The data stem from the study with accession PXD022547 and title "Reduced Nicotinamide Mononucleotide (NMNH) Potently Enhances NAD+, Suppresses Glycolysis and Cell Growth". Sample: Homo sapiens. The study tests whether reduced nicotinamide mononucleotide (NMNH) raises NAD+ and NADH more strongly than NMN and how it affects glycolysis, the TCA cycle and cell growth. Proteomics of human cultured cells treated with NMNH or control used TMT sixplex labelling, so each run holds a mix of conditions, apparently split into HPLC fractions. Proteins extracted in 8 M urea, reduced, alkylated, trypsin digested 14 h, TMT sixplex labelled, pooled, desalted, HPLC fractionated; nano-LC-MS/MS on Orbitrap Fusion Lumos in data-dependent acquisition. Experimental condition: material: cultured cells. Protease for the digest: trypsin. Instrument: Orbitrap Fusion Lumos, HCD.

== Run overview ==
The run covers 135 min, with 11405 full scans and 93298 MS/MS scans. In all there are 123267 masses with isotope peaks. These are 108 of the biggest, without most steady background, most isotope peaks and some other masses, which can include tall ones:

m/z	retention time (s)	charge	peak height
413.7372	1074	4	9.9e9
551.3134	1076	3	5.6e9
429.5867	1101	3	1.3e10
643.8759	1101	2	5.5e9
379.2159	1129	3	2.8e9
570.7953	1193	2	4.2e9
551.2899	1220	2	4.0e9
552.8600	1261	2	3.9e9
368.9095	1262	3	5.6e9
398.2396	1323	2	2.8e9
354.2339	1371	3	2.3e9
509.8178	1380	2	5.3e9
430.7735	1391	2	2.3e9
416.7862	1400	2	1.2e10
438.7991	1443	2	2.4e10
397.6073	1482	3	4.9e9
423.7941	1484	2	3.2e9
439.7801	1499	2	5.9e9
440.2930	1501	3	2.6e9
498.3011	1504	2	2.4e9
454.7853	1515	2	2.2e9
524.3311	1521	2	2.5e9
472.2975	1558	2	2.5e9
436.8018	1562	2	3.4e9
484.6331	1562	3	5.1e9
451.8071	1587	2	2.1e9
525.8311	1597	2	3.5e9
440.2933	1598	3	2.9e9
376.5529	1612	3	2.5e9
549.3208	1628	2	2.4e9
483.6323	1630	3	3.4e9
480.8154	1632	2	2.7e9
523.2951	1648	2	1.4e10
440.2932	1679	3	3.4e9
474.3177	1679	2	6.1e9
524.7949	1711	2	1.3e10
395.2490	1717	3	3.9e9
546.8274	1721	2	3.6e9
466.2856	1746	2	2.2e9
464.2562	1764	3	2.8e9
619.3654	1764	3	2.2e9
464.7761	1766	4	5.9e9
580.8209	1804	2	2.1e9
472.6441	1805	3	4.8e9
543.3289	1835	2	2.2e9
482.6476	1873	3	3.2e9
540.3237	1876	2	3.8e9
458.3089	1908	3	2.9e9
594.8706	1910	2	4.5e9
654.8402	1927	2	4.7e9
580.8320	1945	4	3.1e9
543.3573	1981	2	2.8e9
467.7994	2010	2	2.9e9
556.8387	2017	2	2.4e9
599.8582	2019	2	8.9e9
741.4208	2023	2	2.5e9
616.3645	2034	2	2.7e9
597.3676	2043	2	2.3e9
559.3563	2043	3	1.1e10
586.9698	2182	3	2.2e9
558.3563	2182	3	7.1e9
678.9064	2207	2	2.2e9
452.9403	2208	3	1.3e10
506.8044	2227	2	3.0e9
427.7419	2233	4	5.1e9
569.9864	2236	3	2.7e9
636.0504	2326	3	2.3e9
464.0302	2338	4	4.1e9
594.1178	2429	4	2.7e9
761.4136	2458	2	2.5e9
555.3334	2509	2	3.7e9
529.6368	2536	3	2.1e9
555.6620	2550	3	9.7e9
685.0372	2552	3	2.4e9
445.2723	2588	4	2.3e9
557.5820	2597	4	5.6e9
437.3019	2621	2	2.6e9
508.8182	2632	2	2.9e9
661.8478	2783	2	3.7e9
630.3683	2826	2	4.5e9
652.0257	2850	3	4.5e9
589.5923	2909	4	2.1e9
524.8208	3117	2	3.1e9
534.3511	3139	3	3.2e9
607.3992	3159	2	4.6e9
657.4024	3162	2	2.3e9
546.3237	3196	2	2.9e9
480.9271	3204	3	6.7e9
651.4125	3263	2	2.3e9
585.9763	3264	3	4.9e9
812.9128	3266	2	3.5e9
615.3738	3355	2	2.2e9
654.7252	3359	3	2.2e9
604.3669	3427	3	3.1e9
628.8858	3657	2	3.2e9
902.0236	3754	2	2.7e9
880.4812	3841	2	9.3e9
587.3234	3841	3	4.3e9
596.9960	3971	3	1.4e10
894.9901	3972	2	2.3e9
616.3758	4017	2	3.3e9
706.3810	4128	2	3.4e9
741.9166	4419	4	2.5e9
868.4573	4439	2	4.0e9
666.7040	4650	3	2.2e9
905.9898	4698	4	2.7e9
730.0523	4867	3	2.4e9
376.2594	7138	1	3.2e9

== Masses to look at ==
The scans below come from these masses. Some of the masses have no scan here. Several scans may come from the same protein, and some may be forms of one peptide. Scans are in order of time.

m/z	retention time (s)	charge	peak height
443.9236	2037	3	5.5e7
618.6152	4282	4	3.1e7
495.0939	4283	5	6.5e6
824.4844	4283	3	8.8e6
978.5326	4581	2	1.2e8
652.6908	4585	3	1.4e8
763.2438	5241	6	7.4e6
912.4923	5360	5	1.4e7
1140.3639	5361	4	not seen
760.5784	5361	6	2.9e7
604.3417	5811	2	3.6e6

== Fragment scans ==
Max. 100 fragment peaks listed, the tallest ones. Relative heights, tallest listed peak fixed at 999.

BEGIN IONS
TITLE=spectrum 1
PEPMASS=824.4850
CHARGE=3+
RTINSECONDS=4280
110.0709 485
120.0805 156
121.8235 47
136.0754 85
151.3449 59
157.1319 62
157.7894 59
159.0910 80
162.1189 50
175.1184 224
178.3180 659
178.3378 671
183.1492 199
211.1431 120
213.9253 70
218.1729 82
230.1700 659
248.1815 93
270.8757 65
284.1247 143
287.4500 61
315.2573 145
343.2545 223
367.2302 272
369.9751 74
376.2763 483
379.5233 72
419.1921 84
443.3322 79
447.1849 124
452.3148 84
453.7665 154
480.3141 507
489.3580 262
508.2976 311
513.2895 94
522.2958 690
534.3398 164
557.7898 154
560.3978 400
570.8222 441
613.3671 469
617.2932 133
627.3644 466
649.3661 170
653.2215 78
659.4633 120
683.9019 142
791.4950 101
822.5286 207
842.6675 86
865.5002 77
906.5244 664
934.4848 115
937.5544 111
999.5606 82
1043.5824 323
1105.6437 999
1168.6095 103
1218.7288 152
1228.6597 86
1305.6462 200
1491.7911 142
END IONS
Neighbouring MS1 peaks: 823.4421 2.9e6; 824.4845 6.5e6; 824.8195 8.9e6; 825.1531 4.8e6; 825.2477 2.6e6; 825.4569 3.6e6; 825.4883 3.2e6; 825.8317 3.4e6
Candidate: [TMT6plex]-HLPTLDHPIIPADYVAIK[TMT6plex] (confidence 99%)
Explained peaks: 376.2763 = y1, 489.3580 = y2, 560.3978 = y3, 659.4633 = y4, 822.5286 = y5, 937.5544 = y6, 1105.6437 = y8, 1218.7288 = y9, 367.2302 = b1, 480.3141 = b2, 791.4950 = b5, 906.5244 = b6, 453.7665 = b6++, 1043.5824 = b7, 522.2958 = b7++, 570.8222 = b8++, 627.3644 = b9++, 683.9019 = b10++, 513.2895 = b7-H2O++, 452.3148 = a2, 183.1492 = int(LP-CO), 211.1431 = int(LP), 284.1247 = int(PAD), 447.1849 = int(PADY), 617.2932 = int(PADYVA), 110.0709 = H immonium, 136.0754 = Y immonium, 230.1700 = cleaved tag

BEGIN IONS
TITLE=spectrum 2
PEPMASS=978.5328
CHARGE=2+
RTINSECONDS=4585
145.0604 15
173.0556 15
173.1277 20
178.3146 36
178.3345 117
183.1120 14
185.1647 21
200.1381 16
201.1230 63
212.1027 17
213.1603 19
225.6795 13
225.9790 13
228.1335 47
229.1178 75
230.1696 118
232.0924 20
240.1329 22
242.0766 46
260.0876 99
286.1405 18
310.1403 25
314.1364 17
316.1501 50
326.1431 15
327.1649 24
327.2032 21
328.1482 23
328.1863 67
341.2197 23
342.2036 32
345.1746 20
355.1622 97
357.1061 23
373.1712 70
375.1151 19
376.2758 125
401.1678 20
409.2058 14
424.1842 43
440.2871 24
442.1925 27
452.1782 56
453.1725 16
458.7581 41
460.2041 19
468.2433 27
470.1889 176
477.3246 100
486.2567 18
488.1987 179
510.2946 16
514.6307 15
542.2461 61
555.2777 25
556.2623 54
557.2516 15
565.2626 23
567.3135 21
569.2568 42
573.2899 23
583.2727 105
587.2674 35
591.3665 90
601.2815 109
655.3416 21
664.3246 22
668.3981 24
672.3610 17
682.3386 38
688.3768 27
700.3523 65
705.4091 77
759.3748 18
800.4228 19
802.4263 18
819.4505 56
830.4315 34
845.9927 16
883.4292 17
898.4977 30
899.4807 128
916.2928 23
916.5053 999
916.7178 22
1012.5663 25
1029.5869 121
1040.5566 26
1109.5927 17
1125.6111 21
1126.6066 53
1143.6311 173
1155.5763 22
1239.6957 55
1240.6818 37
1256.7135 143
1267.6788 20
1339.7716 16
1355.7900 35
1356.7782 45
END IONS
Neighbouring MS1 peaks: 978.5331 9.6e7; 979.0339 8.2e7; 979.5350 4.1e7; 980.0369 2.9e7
Candidate: DGSIDLVINLPNNNTK[TMT6plex] (confidence 99%)
Explained peaks: 376.2758 = y1, 477.3246 = y2, 591.3665 = y3, 705.4091 = y4, 819.4505 = y5, 916.5053 = y6, 1029.5869 = y7, 1143.6311 = y8, 1256.7135 = y9, 1355.7900 = y10, 173.0556 = b2, 260.0876 = b3, 373.1712 = b4, 488.1987 = b5, 601.2815 = b6, 700.3523 = b7, 1040.5566 = b10, 688.3768 = y4-NH3, 802.4263 = y5-NH3, 898.4977 = y6-H2O, 899.4807 = y6-NH3, 1012.5663 = y7-NH3, 1125.6111 = y8-H2O, 1126.6066 = y8-NH3, 1239.6957 = y9-NH3, 242.0766 = b3-H2O, 355.1622 = b4-H2O, 470.1889 = b5-H2O, 583.2727 = b6-H2O, 682.3386 = b7-H2O, 145.0604 = a2, 232.0924 = a3, 345.1746 = a4, 460.2041 = a5, 573.2899 = a6, 672.3610 = a7, 173.1277 = int(SI-CO), 183.1120 = int(SI-H2O), 185.1647 = int(LV-CO), 200.1381 = int(IN-CO), 201.1230 = int(SI), 212.1027 = int(PN), 213.1603 = int(LV), 228.1335 = int(IN), 229.1178 = int(ID), 316.1501 = int(SID), 326.1431 = int(PNN), 327.2032 = int(VIN), 328.1863 = int(DLV), 341.2197 = int(INL), 342.2036 = int(IDL), 440.2871 = int(LVIN), 230.1696 = cleaved tag

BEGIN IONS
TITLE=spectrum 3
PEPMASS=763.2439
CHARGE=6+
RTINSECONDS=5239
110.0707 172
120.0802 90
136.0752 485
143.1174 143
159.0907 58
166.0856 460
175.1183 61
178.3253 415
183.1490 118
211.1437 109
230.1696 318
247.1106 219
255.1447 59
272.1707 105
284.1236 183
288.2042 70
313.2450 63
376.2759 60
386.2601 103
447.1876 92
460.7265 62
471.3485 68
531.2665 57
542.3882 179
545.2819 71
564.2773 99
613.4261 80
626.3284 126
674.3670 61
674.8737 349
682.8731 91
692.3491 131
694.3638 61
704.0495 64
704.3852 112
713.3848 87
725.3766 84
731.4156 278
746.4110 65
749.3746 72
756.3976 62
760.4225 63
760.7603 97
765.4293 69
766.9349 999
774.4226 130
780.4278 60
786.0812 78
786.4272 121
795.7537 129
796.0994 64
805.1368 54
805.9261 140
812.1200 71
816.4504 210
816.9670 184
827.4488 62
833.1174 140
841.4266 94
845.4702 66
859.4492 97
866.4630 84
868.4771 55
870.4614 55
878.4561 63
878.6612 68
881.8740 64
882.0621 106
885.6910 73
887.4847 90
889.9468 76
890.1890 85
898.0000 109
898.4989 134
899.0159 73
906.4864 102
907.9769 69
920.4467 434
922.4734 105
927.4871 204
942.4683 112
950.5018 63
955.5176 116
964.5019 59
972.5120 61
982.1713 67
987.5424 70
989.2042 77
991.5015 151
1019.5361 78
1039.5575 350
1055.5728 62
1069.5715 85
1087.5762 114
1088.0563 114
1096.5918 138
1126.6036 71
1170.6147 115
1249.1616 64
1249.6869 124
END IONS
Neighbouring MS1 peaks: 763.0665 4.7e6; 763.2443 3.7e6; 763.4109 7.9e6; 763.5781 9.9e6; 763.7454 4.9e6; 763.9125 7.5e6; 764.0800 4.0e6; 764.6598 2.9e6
Candidate: VM[Oxidation]IGENVDEK[TMT6plex]HLPTLDHPIIPADYVAIK[TMT6plex]APMFSWPR (confidence 90%)
Explained peaks: 175.1183 = y1, 272.1707 = y2, 545.2819 = y4, 692.3491 = y5, 920.4467 = y7, 460.7265 = y7++, 674.8737 = y9++, 731.4156 = y10++, 766.9349 = y11++, 898.0000 = y13++, 955.5176 = y14++, 1039.5575 = y16++, 247.1106 = b2, 749.3746 = b11++, 805.9261 = b12++, 725.3766 = b17+++, 1249.1616 = b20++, 833.1174 = b20+++, 927.4871 = b23+++, 255.1447 = y2-NH3, 183.1490 = int(LP-CO), 211.1437 = int(LP), 284.1236 = int(PAD), 447.1876 = int(M[Oxidation]IGE), 471.3485 = int(IK[TMT6plex]), 542.3882 = int(AIK[TMT6plex]), 564.2773 = int(PTLDH), 613.4261 = int(AIK[TMT6plex]A), 110.0707 = H immonium, 120.0802 = F immonium, 136.0752 = Y immonium, 159.0907 = W immonium, 230.1696 = cleaved tag, 898.4989 = y13++ iso1

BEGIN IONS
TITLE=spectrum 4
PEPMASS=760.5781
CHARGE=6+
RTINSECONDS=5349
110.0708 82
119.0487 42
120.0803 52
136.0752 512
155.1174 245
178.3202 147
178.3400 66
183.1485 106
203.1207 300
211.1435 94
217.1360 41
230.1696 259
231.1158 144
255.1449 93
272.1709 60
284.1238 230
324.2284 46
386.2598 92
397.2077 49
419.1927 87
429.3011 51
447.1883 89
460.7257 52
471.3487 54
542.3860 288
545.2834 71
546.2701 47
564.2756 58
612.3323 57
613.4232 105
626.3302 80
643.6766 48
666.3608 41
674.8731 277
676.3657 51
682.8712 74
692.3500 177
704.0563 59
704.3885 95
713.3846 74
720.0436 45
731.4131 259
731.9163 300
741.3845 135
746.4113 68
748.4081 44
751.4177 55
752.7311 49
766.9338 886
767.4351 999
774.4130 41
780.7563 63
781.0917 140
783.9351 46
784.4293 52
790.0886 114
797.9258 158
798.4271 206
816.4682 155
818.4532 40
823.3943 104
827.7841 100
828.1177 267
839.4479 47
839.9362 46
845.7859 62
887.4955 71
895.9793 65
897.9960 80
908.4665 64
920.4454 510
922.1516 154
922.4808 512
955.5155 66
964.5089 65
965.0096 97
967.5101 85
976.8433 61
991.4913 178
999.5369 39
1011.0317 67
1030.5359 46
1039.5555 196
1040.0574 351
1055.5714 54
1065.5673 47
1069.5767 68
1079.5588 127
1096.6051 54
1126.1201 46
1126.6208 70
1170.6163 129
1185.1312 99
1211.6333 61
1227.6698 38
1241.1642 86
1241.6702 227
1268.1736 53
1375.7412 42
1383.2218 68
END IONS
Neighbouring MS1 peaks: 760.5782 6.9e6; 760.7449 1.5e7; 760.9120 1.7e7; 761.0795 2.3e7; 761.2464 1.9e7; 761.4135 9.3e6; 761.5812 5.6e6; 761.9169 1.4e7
Against scan 3, this peptide measures about 15.99 Da lighter. Recurring here: that scan's y7, y7++, y9++, y10++, y11++, y13++, y14++ and y16++. Shifted by that mass, divided by the ion's charge: that scan's b2 to 231.1158, b11++ to 741.3845, b12++ to 797.9258, b17+++ to 720.0436, b20++ to 1241.1642.
Candidate: VMIGENVDEK[TMT6plex]HLPTLDHPIIPADYVAIK[TMT6plex]APMFSWPR (confidence 99%)
Explained peaks: 272.1709 = y2, 545.2834 = y4, 692.3500 = y5, 823.3943 = y6, 920.4454 = y7, 460.7257 = y7++, 674.8731 = y9++, 731.4131 = y10++, 766.9338 = y11++, 816.4682 = y12++, 897.9960 = y13++, 955.5155 = y14++, 1039.5555 = y16++, 231.1158 = b2, 741.3845 = b11++, 797.9258 = b12++, 1011.0317 = b16++, 1079.5588 = b17++, 720.0436 = b17+++, 790.0886 = b19+++, 1241.1642 = b20++, 827.7841 = b20+++, 922.1516 = b23+++, 255.1449 = y2-NH3, 666.3608 = y9-NH3++, 203.1207 = a2, 183.1485 = int(LP-CO), 211.1435 = int(LP), 284.1238 = int(PAD), 324.2284 = int(PII), 397.2077 = int(IPAD), 429.3011 = int(K[TMT6plex]A), 447.1883 = int(PADY), 471.3487 = int(IK[TMT6plex]), 542.3860 = int(AIK[TMT6plex]), 564.2756 = int(PTLDH), 613.4232 = int(AIK[TMT6plex]A), 110.0708 = H immonium, 120.0803 = F immonium, 136.0752 = Y immonium, 230.1696 = cleaved tag, 731.9163 = y10++ iso1, 767.4351 = y11++ iso1, 798.4271 = b12++ iso1, 828.1177 = b20+++ iso1, 1040.0574 = y16++ iso1, 1241.6702 = b20++ iso1

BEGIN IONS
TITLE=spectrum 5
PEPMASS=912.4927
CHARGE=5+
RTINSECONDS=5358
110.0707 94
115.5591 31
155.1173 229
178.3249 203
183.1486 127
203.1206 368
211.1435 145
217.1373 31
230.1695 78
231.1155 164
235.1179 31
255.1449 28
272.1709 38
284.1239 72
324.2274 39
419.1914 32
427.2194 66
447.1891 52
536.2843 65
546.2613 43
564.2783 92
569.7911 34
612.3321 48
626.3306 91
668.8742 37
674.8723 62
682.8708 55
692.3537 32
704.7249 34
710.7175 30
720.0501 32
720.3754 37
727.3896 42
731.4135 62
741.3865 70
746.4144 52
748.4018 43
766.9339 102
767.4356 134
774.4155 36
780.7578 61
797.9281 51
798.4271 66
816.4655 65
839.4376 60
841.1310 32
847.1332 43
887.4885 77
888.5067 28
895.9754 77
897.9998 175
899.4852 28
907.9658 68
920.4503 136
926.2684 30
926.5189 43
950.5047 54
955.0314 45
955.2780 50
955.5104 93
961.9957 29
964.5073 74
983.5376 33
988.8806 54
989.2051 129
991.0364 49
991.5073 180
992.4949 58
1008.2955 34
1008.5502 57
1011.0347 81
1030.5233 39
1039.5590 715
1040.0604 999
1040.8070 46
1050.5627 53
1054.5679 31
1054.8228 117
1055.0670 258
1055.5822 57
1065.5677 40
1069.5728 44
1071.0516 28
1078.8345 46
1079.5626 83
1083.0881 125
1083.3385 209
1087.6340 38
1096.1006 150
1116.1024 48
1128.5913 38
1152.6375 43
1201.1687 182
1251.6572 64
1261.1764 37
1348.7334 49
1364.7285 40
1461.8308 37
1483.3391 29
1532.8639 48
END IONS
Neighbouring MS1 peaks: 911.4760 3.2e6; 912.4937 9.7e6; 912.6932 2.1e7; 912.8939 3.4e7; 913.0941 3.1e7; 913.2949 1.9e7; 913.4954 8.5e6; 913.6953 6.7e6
Same neutral mass as scan 4, in a different charge state and at about the same time. Shared peaks include scan 4's y7, y9++, y10++, y11++, y12++, y13++, y14++ and y16++.
Candidate: VMIGENVDEK[TMT6plex]HLPTLDHPIIPADYVAIK[TMT6plex]APMFSWPR (confidence 99%)
Explained peaks: 272.1709 = y2, 692.3537 = y5, 920.4503 = y7, 1348.7334 = y9, 674.8723 = y9++, 1461.8308 = y10, 731.4135 = y10++, 1532.8639 = y11, 766.9339 = y11++, 816.4655 = y12++, 897.9998 = y13++, 955.5104 = y14++, 991.0364 = y15++, 1039.5590 = y16++, 1096.1006 = y17++, 1152.6375 = y18++, 1201.1687 = y19++, 988.8806 = y24+++, 231.1155 = b2, 741.3865 = b11++, 797.9281 = b12++, 1011.0347 = b16++, 1079.5626 = b17++, 720.0501 = b17+++, 255.1449 = y2-NH3, 1261.1764 = y20-NH3++, 1071.0516 = b17-NH3++, 203.1206 = a2, 284.1239 = int(PAD), 324.2274 = int(PII), 427.2194 = int(PTLD), 447.1891 = int(PADY), 564.2783 = int(PTLDH), 110.0707 = H immonium, 230.1695 = cleaved tag, 767.4356 = y11++ iso1, 798.4271 = b12++ iso1, 1040.0604 = y16++ iso1

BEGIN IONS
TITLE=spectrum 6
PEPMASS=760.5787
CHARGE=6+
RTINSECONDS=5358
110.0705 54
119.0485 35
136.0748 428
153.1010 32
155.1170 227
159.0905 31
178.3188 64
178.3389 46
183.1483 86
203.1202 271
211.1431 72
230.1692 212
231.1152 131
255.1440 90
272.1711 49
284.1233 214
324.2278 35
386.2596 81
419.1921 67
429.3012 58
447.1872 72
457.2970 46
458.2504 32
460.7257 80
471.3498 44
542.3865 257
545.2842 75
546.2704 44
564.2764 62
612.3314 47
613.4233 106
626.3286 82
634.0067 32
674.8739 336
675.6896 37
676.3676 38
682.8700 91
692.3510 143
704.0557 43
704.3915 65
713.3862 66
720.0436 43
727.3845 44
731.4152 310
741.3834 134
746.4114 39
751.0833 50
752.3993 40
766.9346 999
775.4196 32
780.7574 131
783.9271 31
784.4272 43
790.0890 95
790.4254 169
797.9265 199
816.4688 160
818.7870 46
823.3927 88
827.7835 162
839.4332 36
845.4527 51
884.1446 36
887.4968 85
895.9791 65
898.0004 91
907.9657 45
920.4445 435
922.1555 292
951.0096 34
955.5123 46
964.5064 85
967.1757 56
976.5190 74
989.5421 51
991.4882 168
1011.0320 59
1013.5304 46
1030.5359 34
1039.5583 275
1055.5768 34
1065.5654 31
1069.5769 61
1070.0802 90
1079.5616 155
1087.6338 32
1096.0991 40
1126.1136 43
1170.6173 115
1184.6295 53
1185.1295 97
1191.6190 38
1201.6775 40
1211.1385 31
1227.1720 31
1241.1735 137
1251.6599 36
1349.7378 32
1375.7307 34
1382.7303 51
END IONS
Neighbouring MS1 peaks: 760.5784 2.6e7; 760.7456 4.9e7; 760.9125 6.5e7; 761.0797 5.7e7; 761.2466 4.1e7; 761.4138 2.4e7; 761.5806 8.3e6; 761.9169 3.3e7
The same neutral mass as scan 5, in a different charge state and at about the same time. The peaks in common include that scan's y9++, y10++, y11++, y12++, y13++, y14++, y16++ and y17++.
Candidate: VMIGENVDEK[TMT6plex]HLPTLDHPIIPADYVAIK[TMT6plex]APMFSWPR (confidence 99%)
Explained peaks: 272.1711 = y2, 458.2504 = y3, 545.2842 = y4, 692.3510 = y5, 823.3927 = y6, 920.4445 = y7, 460.7257 = y7++, 991.4882 = y8, 674.8739 = y9++, 731.4152 = y10++, 766.9346 = y11++, 816.4688 = y12++, 898.0004 = y13++, 955.5123 = y14++, 1039.5583 = y16++, 1096.0991 = y17++, 231.1152 = b2, 741.3834 = b11++, 797.9265 = b12++, 1011.0320 = b16++, 1079.5616 = b17++, 720.0436 = b17+++, 752.3993 = b18+++, 1184.6295 = b19++, 790.0890 = b19+++, 1241.1735 = b20++, 827.7835 = b20+++, 1382.7303 = b23++, 922.1555 = b23+++, 976.5190 = b24+++, 255.1440 = y2-NH3, 203.1202 = a2, 183.1483 = int(LP-CO), 211.1431 = int(LP), 284.1233 = int(PAD), 324.2278 = int(PII), 429.3012 = int(K[TMT6plex]A), 447.1872 = int(PADY), 471.3498 = int(IK[TMT6plex]), 542.3865 = int(AIK[TMT6plex]), 564.2764 = int(PTLDH), 613.4233 = int(AIK[TMT6plex]A), 110.0705 = H immonium, 136.0748 = Y immonium, 159.0905 = W immonium, 230.1692 = cleaved tag, 790.4254 = b19+++ iso1, 1185.1295 = b19++ iso1

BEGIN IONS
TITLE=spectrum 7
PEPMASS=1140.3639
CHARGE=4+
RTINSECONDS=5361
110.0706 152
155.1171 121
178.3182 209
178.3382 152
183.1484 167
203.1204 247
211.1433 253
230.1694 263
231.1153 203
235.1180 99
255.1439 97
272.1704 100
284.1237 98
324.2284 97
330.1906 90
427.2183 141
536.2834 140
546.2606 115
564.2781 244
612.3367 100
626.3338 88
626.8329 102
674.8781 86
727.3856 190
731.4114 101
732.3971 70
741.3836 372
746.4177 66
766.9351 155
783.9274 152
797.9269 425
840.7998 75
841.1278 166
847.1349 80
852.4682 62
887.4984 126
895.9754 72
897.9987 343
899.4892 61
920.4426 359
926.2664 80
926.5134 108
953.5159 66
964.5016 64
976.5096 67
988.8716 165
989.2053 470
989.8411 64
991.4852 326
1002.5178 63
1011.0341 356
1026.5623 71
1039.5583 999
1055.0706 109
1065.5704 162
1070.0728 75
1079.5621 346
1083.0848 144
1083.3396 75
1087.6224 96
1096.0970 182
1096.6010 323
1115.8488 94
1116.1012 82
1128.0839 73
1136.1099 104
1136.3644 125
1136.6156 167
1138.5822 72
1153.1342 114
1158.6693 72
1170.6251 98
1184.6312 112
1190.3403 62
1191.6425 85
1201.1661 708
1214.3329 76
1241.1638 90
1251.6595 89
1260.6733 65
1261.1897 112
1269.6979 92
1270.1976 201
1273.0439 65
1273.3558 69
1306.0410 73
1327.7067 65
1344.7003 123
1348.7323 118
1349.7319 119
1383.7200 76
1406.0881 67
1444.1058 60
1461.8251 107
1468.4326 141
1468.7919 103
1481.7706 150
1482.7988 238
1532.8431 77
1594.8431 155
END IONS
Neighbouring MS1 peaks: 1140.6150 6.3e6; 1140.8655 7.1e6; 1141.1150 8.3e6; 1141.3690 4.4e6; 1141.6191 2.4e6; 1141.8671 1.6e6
Same neutral mass as scan 5, in a different charge state and at about the same time. Shared peaks include that scan's y10++, y11, y11++, y13++, y16++, y17++, y19++ and y24+++.
Candidate: VMIGENVDEK[TMT6plex]HLPTLDHPIIPADYVAIK[TMT6plex]APMFSWPR (confidence 99%)
Explained peaks: 272.1704 = y2, 920.4426 = y7, 991.4852 = y8, 1348.7323 = y9, 674.8781 = y9++, 1461.8251 = y10, 731.4114 = y10++, 1532.8431 = y11, 766.9351 = y11++, 897.9987 = y13++, 1039.5583 = y16++, 1096.0970 = y17++, 1201.1661 = y19++, 1269.6979 = y20++, 1482.7988 = y24++, 988.8716 = y24+++, 1026.5623 = y25+++, 231.1153 = b2, 1344.7003 = b10, 1481.7706 = b11, 741.3836 = b11++, 1594.8431 = b12, 797.9269 = b12++, 953.5159 = b15++, 1011.0341 = b16++, 1079.5621 = b17++, 1128.0839 = b18++, 1184.6312 = b19++, 1241.1638 = b20++, 976.5096 = b24+++, 255.1439 = y2-NH3, 1261.1897 = y20-NH3++, 1002.5178 = b16-NH3++, 203.1204 = a2, 1136.1099 = parent-NH3++++, 183.1484 = int(LP-CO), 211.1433 = int(LP), 235.1180 = int(HP), 284.1237 = int(PAD), 324.2284 = int(PII), 427.2183 = int(PTLD), 564.2781 = int(PTLDH), 110.0706 = H immonium, 230.1694 = cleaved tag, 989.2053 = y24+++ iso1, 1096.6010 = y17++ iso1, 1136.3644 = parent-NH3++++ iso1, 1136.6156 = parent-NH3++++ iso2, 1270.1976 = y20++ iso1, 1349.7319 = y9 iso1

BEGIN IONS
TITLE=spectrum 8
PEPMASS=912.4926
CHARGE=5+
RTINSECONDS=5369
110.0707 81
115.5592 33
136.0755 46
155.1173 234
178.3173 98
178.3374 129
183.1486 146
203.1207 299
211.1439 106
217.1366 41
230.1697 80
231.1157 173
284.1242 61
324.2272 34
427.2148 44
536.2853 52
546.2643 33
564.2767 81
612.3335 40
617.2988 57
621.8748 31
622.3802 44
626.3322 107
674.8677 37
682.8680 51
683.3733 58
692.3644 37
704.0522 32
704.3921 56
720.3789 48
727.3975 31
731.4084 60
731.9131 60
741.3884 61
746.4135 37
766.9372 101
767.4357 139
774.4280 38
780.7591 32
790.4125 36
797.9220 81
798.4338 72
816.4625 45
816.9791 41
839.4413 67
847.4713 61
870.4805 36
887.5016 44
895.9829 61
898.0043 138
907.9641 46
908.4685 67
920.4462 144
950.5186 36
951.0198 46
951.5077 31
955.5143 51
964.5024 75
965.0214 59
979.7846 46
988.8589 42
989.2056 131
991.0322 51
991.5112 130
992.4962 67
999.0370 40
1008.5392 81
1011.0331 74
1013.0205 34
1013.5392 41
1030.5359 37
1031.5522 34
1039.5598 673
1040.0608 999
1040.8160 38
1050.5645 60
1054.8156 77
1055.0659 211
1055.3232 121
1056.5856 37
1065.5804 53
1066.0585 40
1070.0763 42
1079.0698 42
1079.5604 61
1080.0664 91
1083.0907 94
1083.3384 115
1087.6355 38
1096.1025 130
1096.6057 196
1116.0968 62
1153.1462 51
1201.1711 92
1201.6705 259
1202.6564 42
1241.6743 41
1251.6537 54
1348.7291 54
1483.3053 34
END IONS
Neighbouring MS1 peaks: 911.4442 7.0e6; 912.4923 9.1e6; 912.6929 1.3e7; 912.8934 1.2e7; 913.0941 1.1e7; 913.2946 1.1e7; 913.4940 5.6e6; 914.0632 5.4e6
The same neutral mass as scan 7, at another charge and at about the same time. Shared peaks include scan 7's y9++, y10++, y11++, y13++, y16++, y17++, y19++ and y24+++.
Candidate: VMIGENVDEK[TMT6plex]HLPTLDHPIIPADYVAIK[TMT6plex]APMFSWPR (confidence 90%)
Explained peaks: 692.3644 = y5, 920.4462 = y7, 1348.7291 = y9, 674.8677 = y9++, 731.4084 = y10++, 766.9372 = y11++, 816.4625 = y12++, 898.0043 = y13++, 955.5143 = y14++, 991.0322 = y15++, 1039.5598 = y16++, 1096.1025 = y17++, 1201.1711 = y19++, 988.8589 = y24+++, 231.1157 = b2, 741.3884 = b11++, 797.9220 = b12++, 1011.0331 = b16++, 1079.5604 = b17++, 1030.5359 = y16-H2O++, 203.1207 = a2, 284.1242 = int(PAD), 324.2272 = int(PII), 564.2767 = int(PTLDH), 110.0707 = H immonium, 136.0755 = Y immonium, 230.1697 = cleaved tag, 731.9131 = y10++ iso1, 767.4357 = y11++ iso1, 1040.0608 = y16++ iso1, 1080.0664 = b17++ iso1, 1096.6057 = y17++ iso1, 1201.6705 = y19++ iso1

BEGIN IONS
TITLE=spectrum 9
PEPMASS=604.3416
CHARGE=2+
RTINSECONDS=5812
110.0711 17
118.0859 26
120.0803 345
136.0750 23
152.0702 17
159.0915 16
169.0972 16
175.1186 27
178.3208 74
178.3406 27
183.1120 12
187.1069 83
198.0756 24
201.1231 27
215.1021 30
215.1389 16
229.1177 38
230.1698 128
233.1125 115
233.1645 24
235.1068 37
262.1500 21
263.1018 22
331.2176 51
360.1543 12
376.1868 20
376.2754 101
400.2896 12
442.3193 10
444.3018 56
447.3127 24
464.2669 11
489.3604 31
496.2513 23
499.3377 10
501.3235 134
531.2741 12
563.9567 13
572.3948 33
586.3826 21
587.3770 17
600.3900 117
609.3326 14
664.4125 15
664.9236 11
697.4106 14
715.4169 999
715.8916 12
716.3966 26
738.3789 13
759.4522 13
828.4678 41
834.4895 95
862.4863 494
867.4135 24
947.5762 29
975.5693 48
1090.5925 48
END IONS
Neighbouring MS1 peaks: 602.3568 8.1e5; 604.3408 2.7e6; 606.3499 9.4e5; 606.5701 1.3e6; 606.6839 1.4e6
Candidate: [TMT6plex]-TLGVDFIDV (confidence 99%)
Explained peaks: 118.0859 = y1, 233.1125 = y2, 331.2176 = b1, 444.3018 = b2, 501.3235 = b3, 600.3900 = b4, 715.4169 = b5, 862.4863 = b6, 975.5693 = b7, 1090.5925 = b8, 215.1021 = y2-H2O, 697.4106 = b5-H2O, 572.3948 = a4, 834.4895 = a6, 947.5762 = a7, 201.1231 = int(ID-CO), 229.1177 = int(ID), 235.1068 = int(DF-CO), 263.1018 = int(DF), 376.1868 = int(DFI), 120.0803 = F immonium, 230.1698 = cleaved tag

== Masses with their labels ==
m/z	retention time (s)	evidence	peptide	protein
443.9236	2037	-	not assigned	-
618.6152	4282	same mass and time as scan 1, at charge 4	[TMT6plex]-HLPTLDHPIIPADYVAIK[TMT6plex]	CPS1
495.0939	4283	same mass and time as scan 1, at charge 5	[TMT6plex]-HLPTLDHPIIPADYVAIK[TMT6plex]	CPS1
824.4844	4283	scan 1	[TMT6plex]-HLPTLDHPIIPADYVAIK[TMT6plex]	CPS1
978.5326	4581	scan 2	DGSIDLVINLPNNNTK[TMT6plex]	CPS1
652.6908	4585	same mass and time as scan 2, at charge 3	DGSIDLVINLPNNNTK[TMT6plex]	CPS1
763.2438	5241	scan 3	VM[Oxidation]IGENVDEK[TMT6plex]HLPTLDHPIIPADYVAIK[TMT6plex]APMFSWPR	CPS1
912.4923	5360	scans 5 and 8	VMIGENVDEK[TMT6plex]HLPTLDHPIIPADYVAIK[TMT6plex]APMFSWPR	CPS1
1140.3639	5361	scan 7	VMIGENVDEK[TMT6plex]HLPTLDHPIIPADYVAIK[TMT6plex]APMFSWPR	CPS1
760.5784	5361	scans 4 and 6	VMIGENVDEK[TMT6plex]HLPTLDHPIIPADYVAIK[TMT6plex]APMFSWPR	CPS1
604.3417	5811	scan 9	[TMT6plex]-TLGVDFIDV	CPS1

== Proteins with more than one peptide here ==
- Scans 1, 2, 3, 4, 5, 6, 7, 8 and 9: 4 peptides of Carbamoyl-phosphate synthase [ammonia], mitochondrial (CPS1, P31327). These scans cover residues 1270-1278, 1282-1317 and 1429-1444 of its 1500 residues.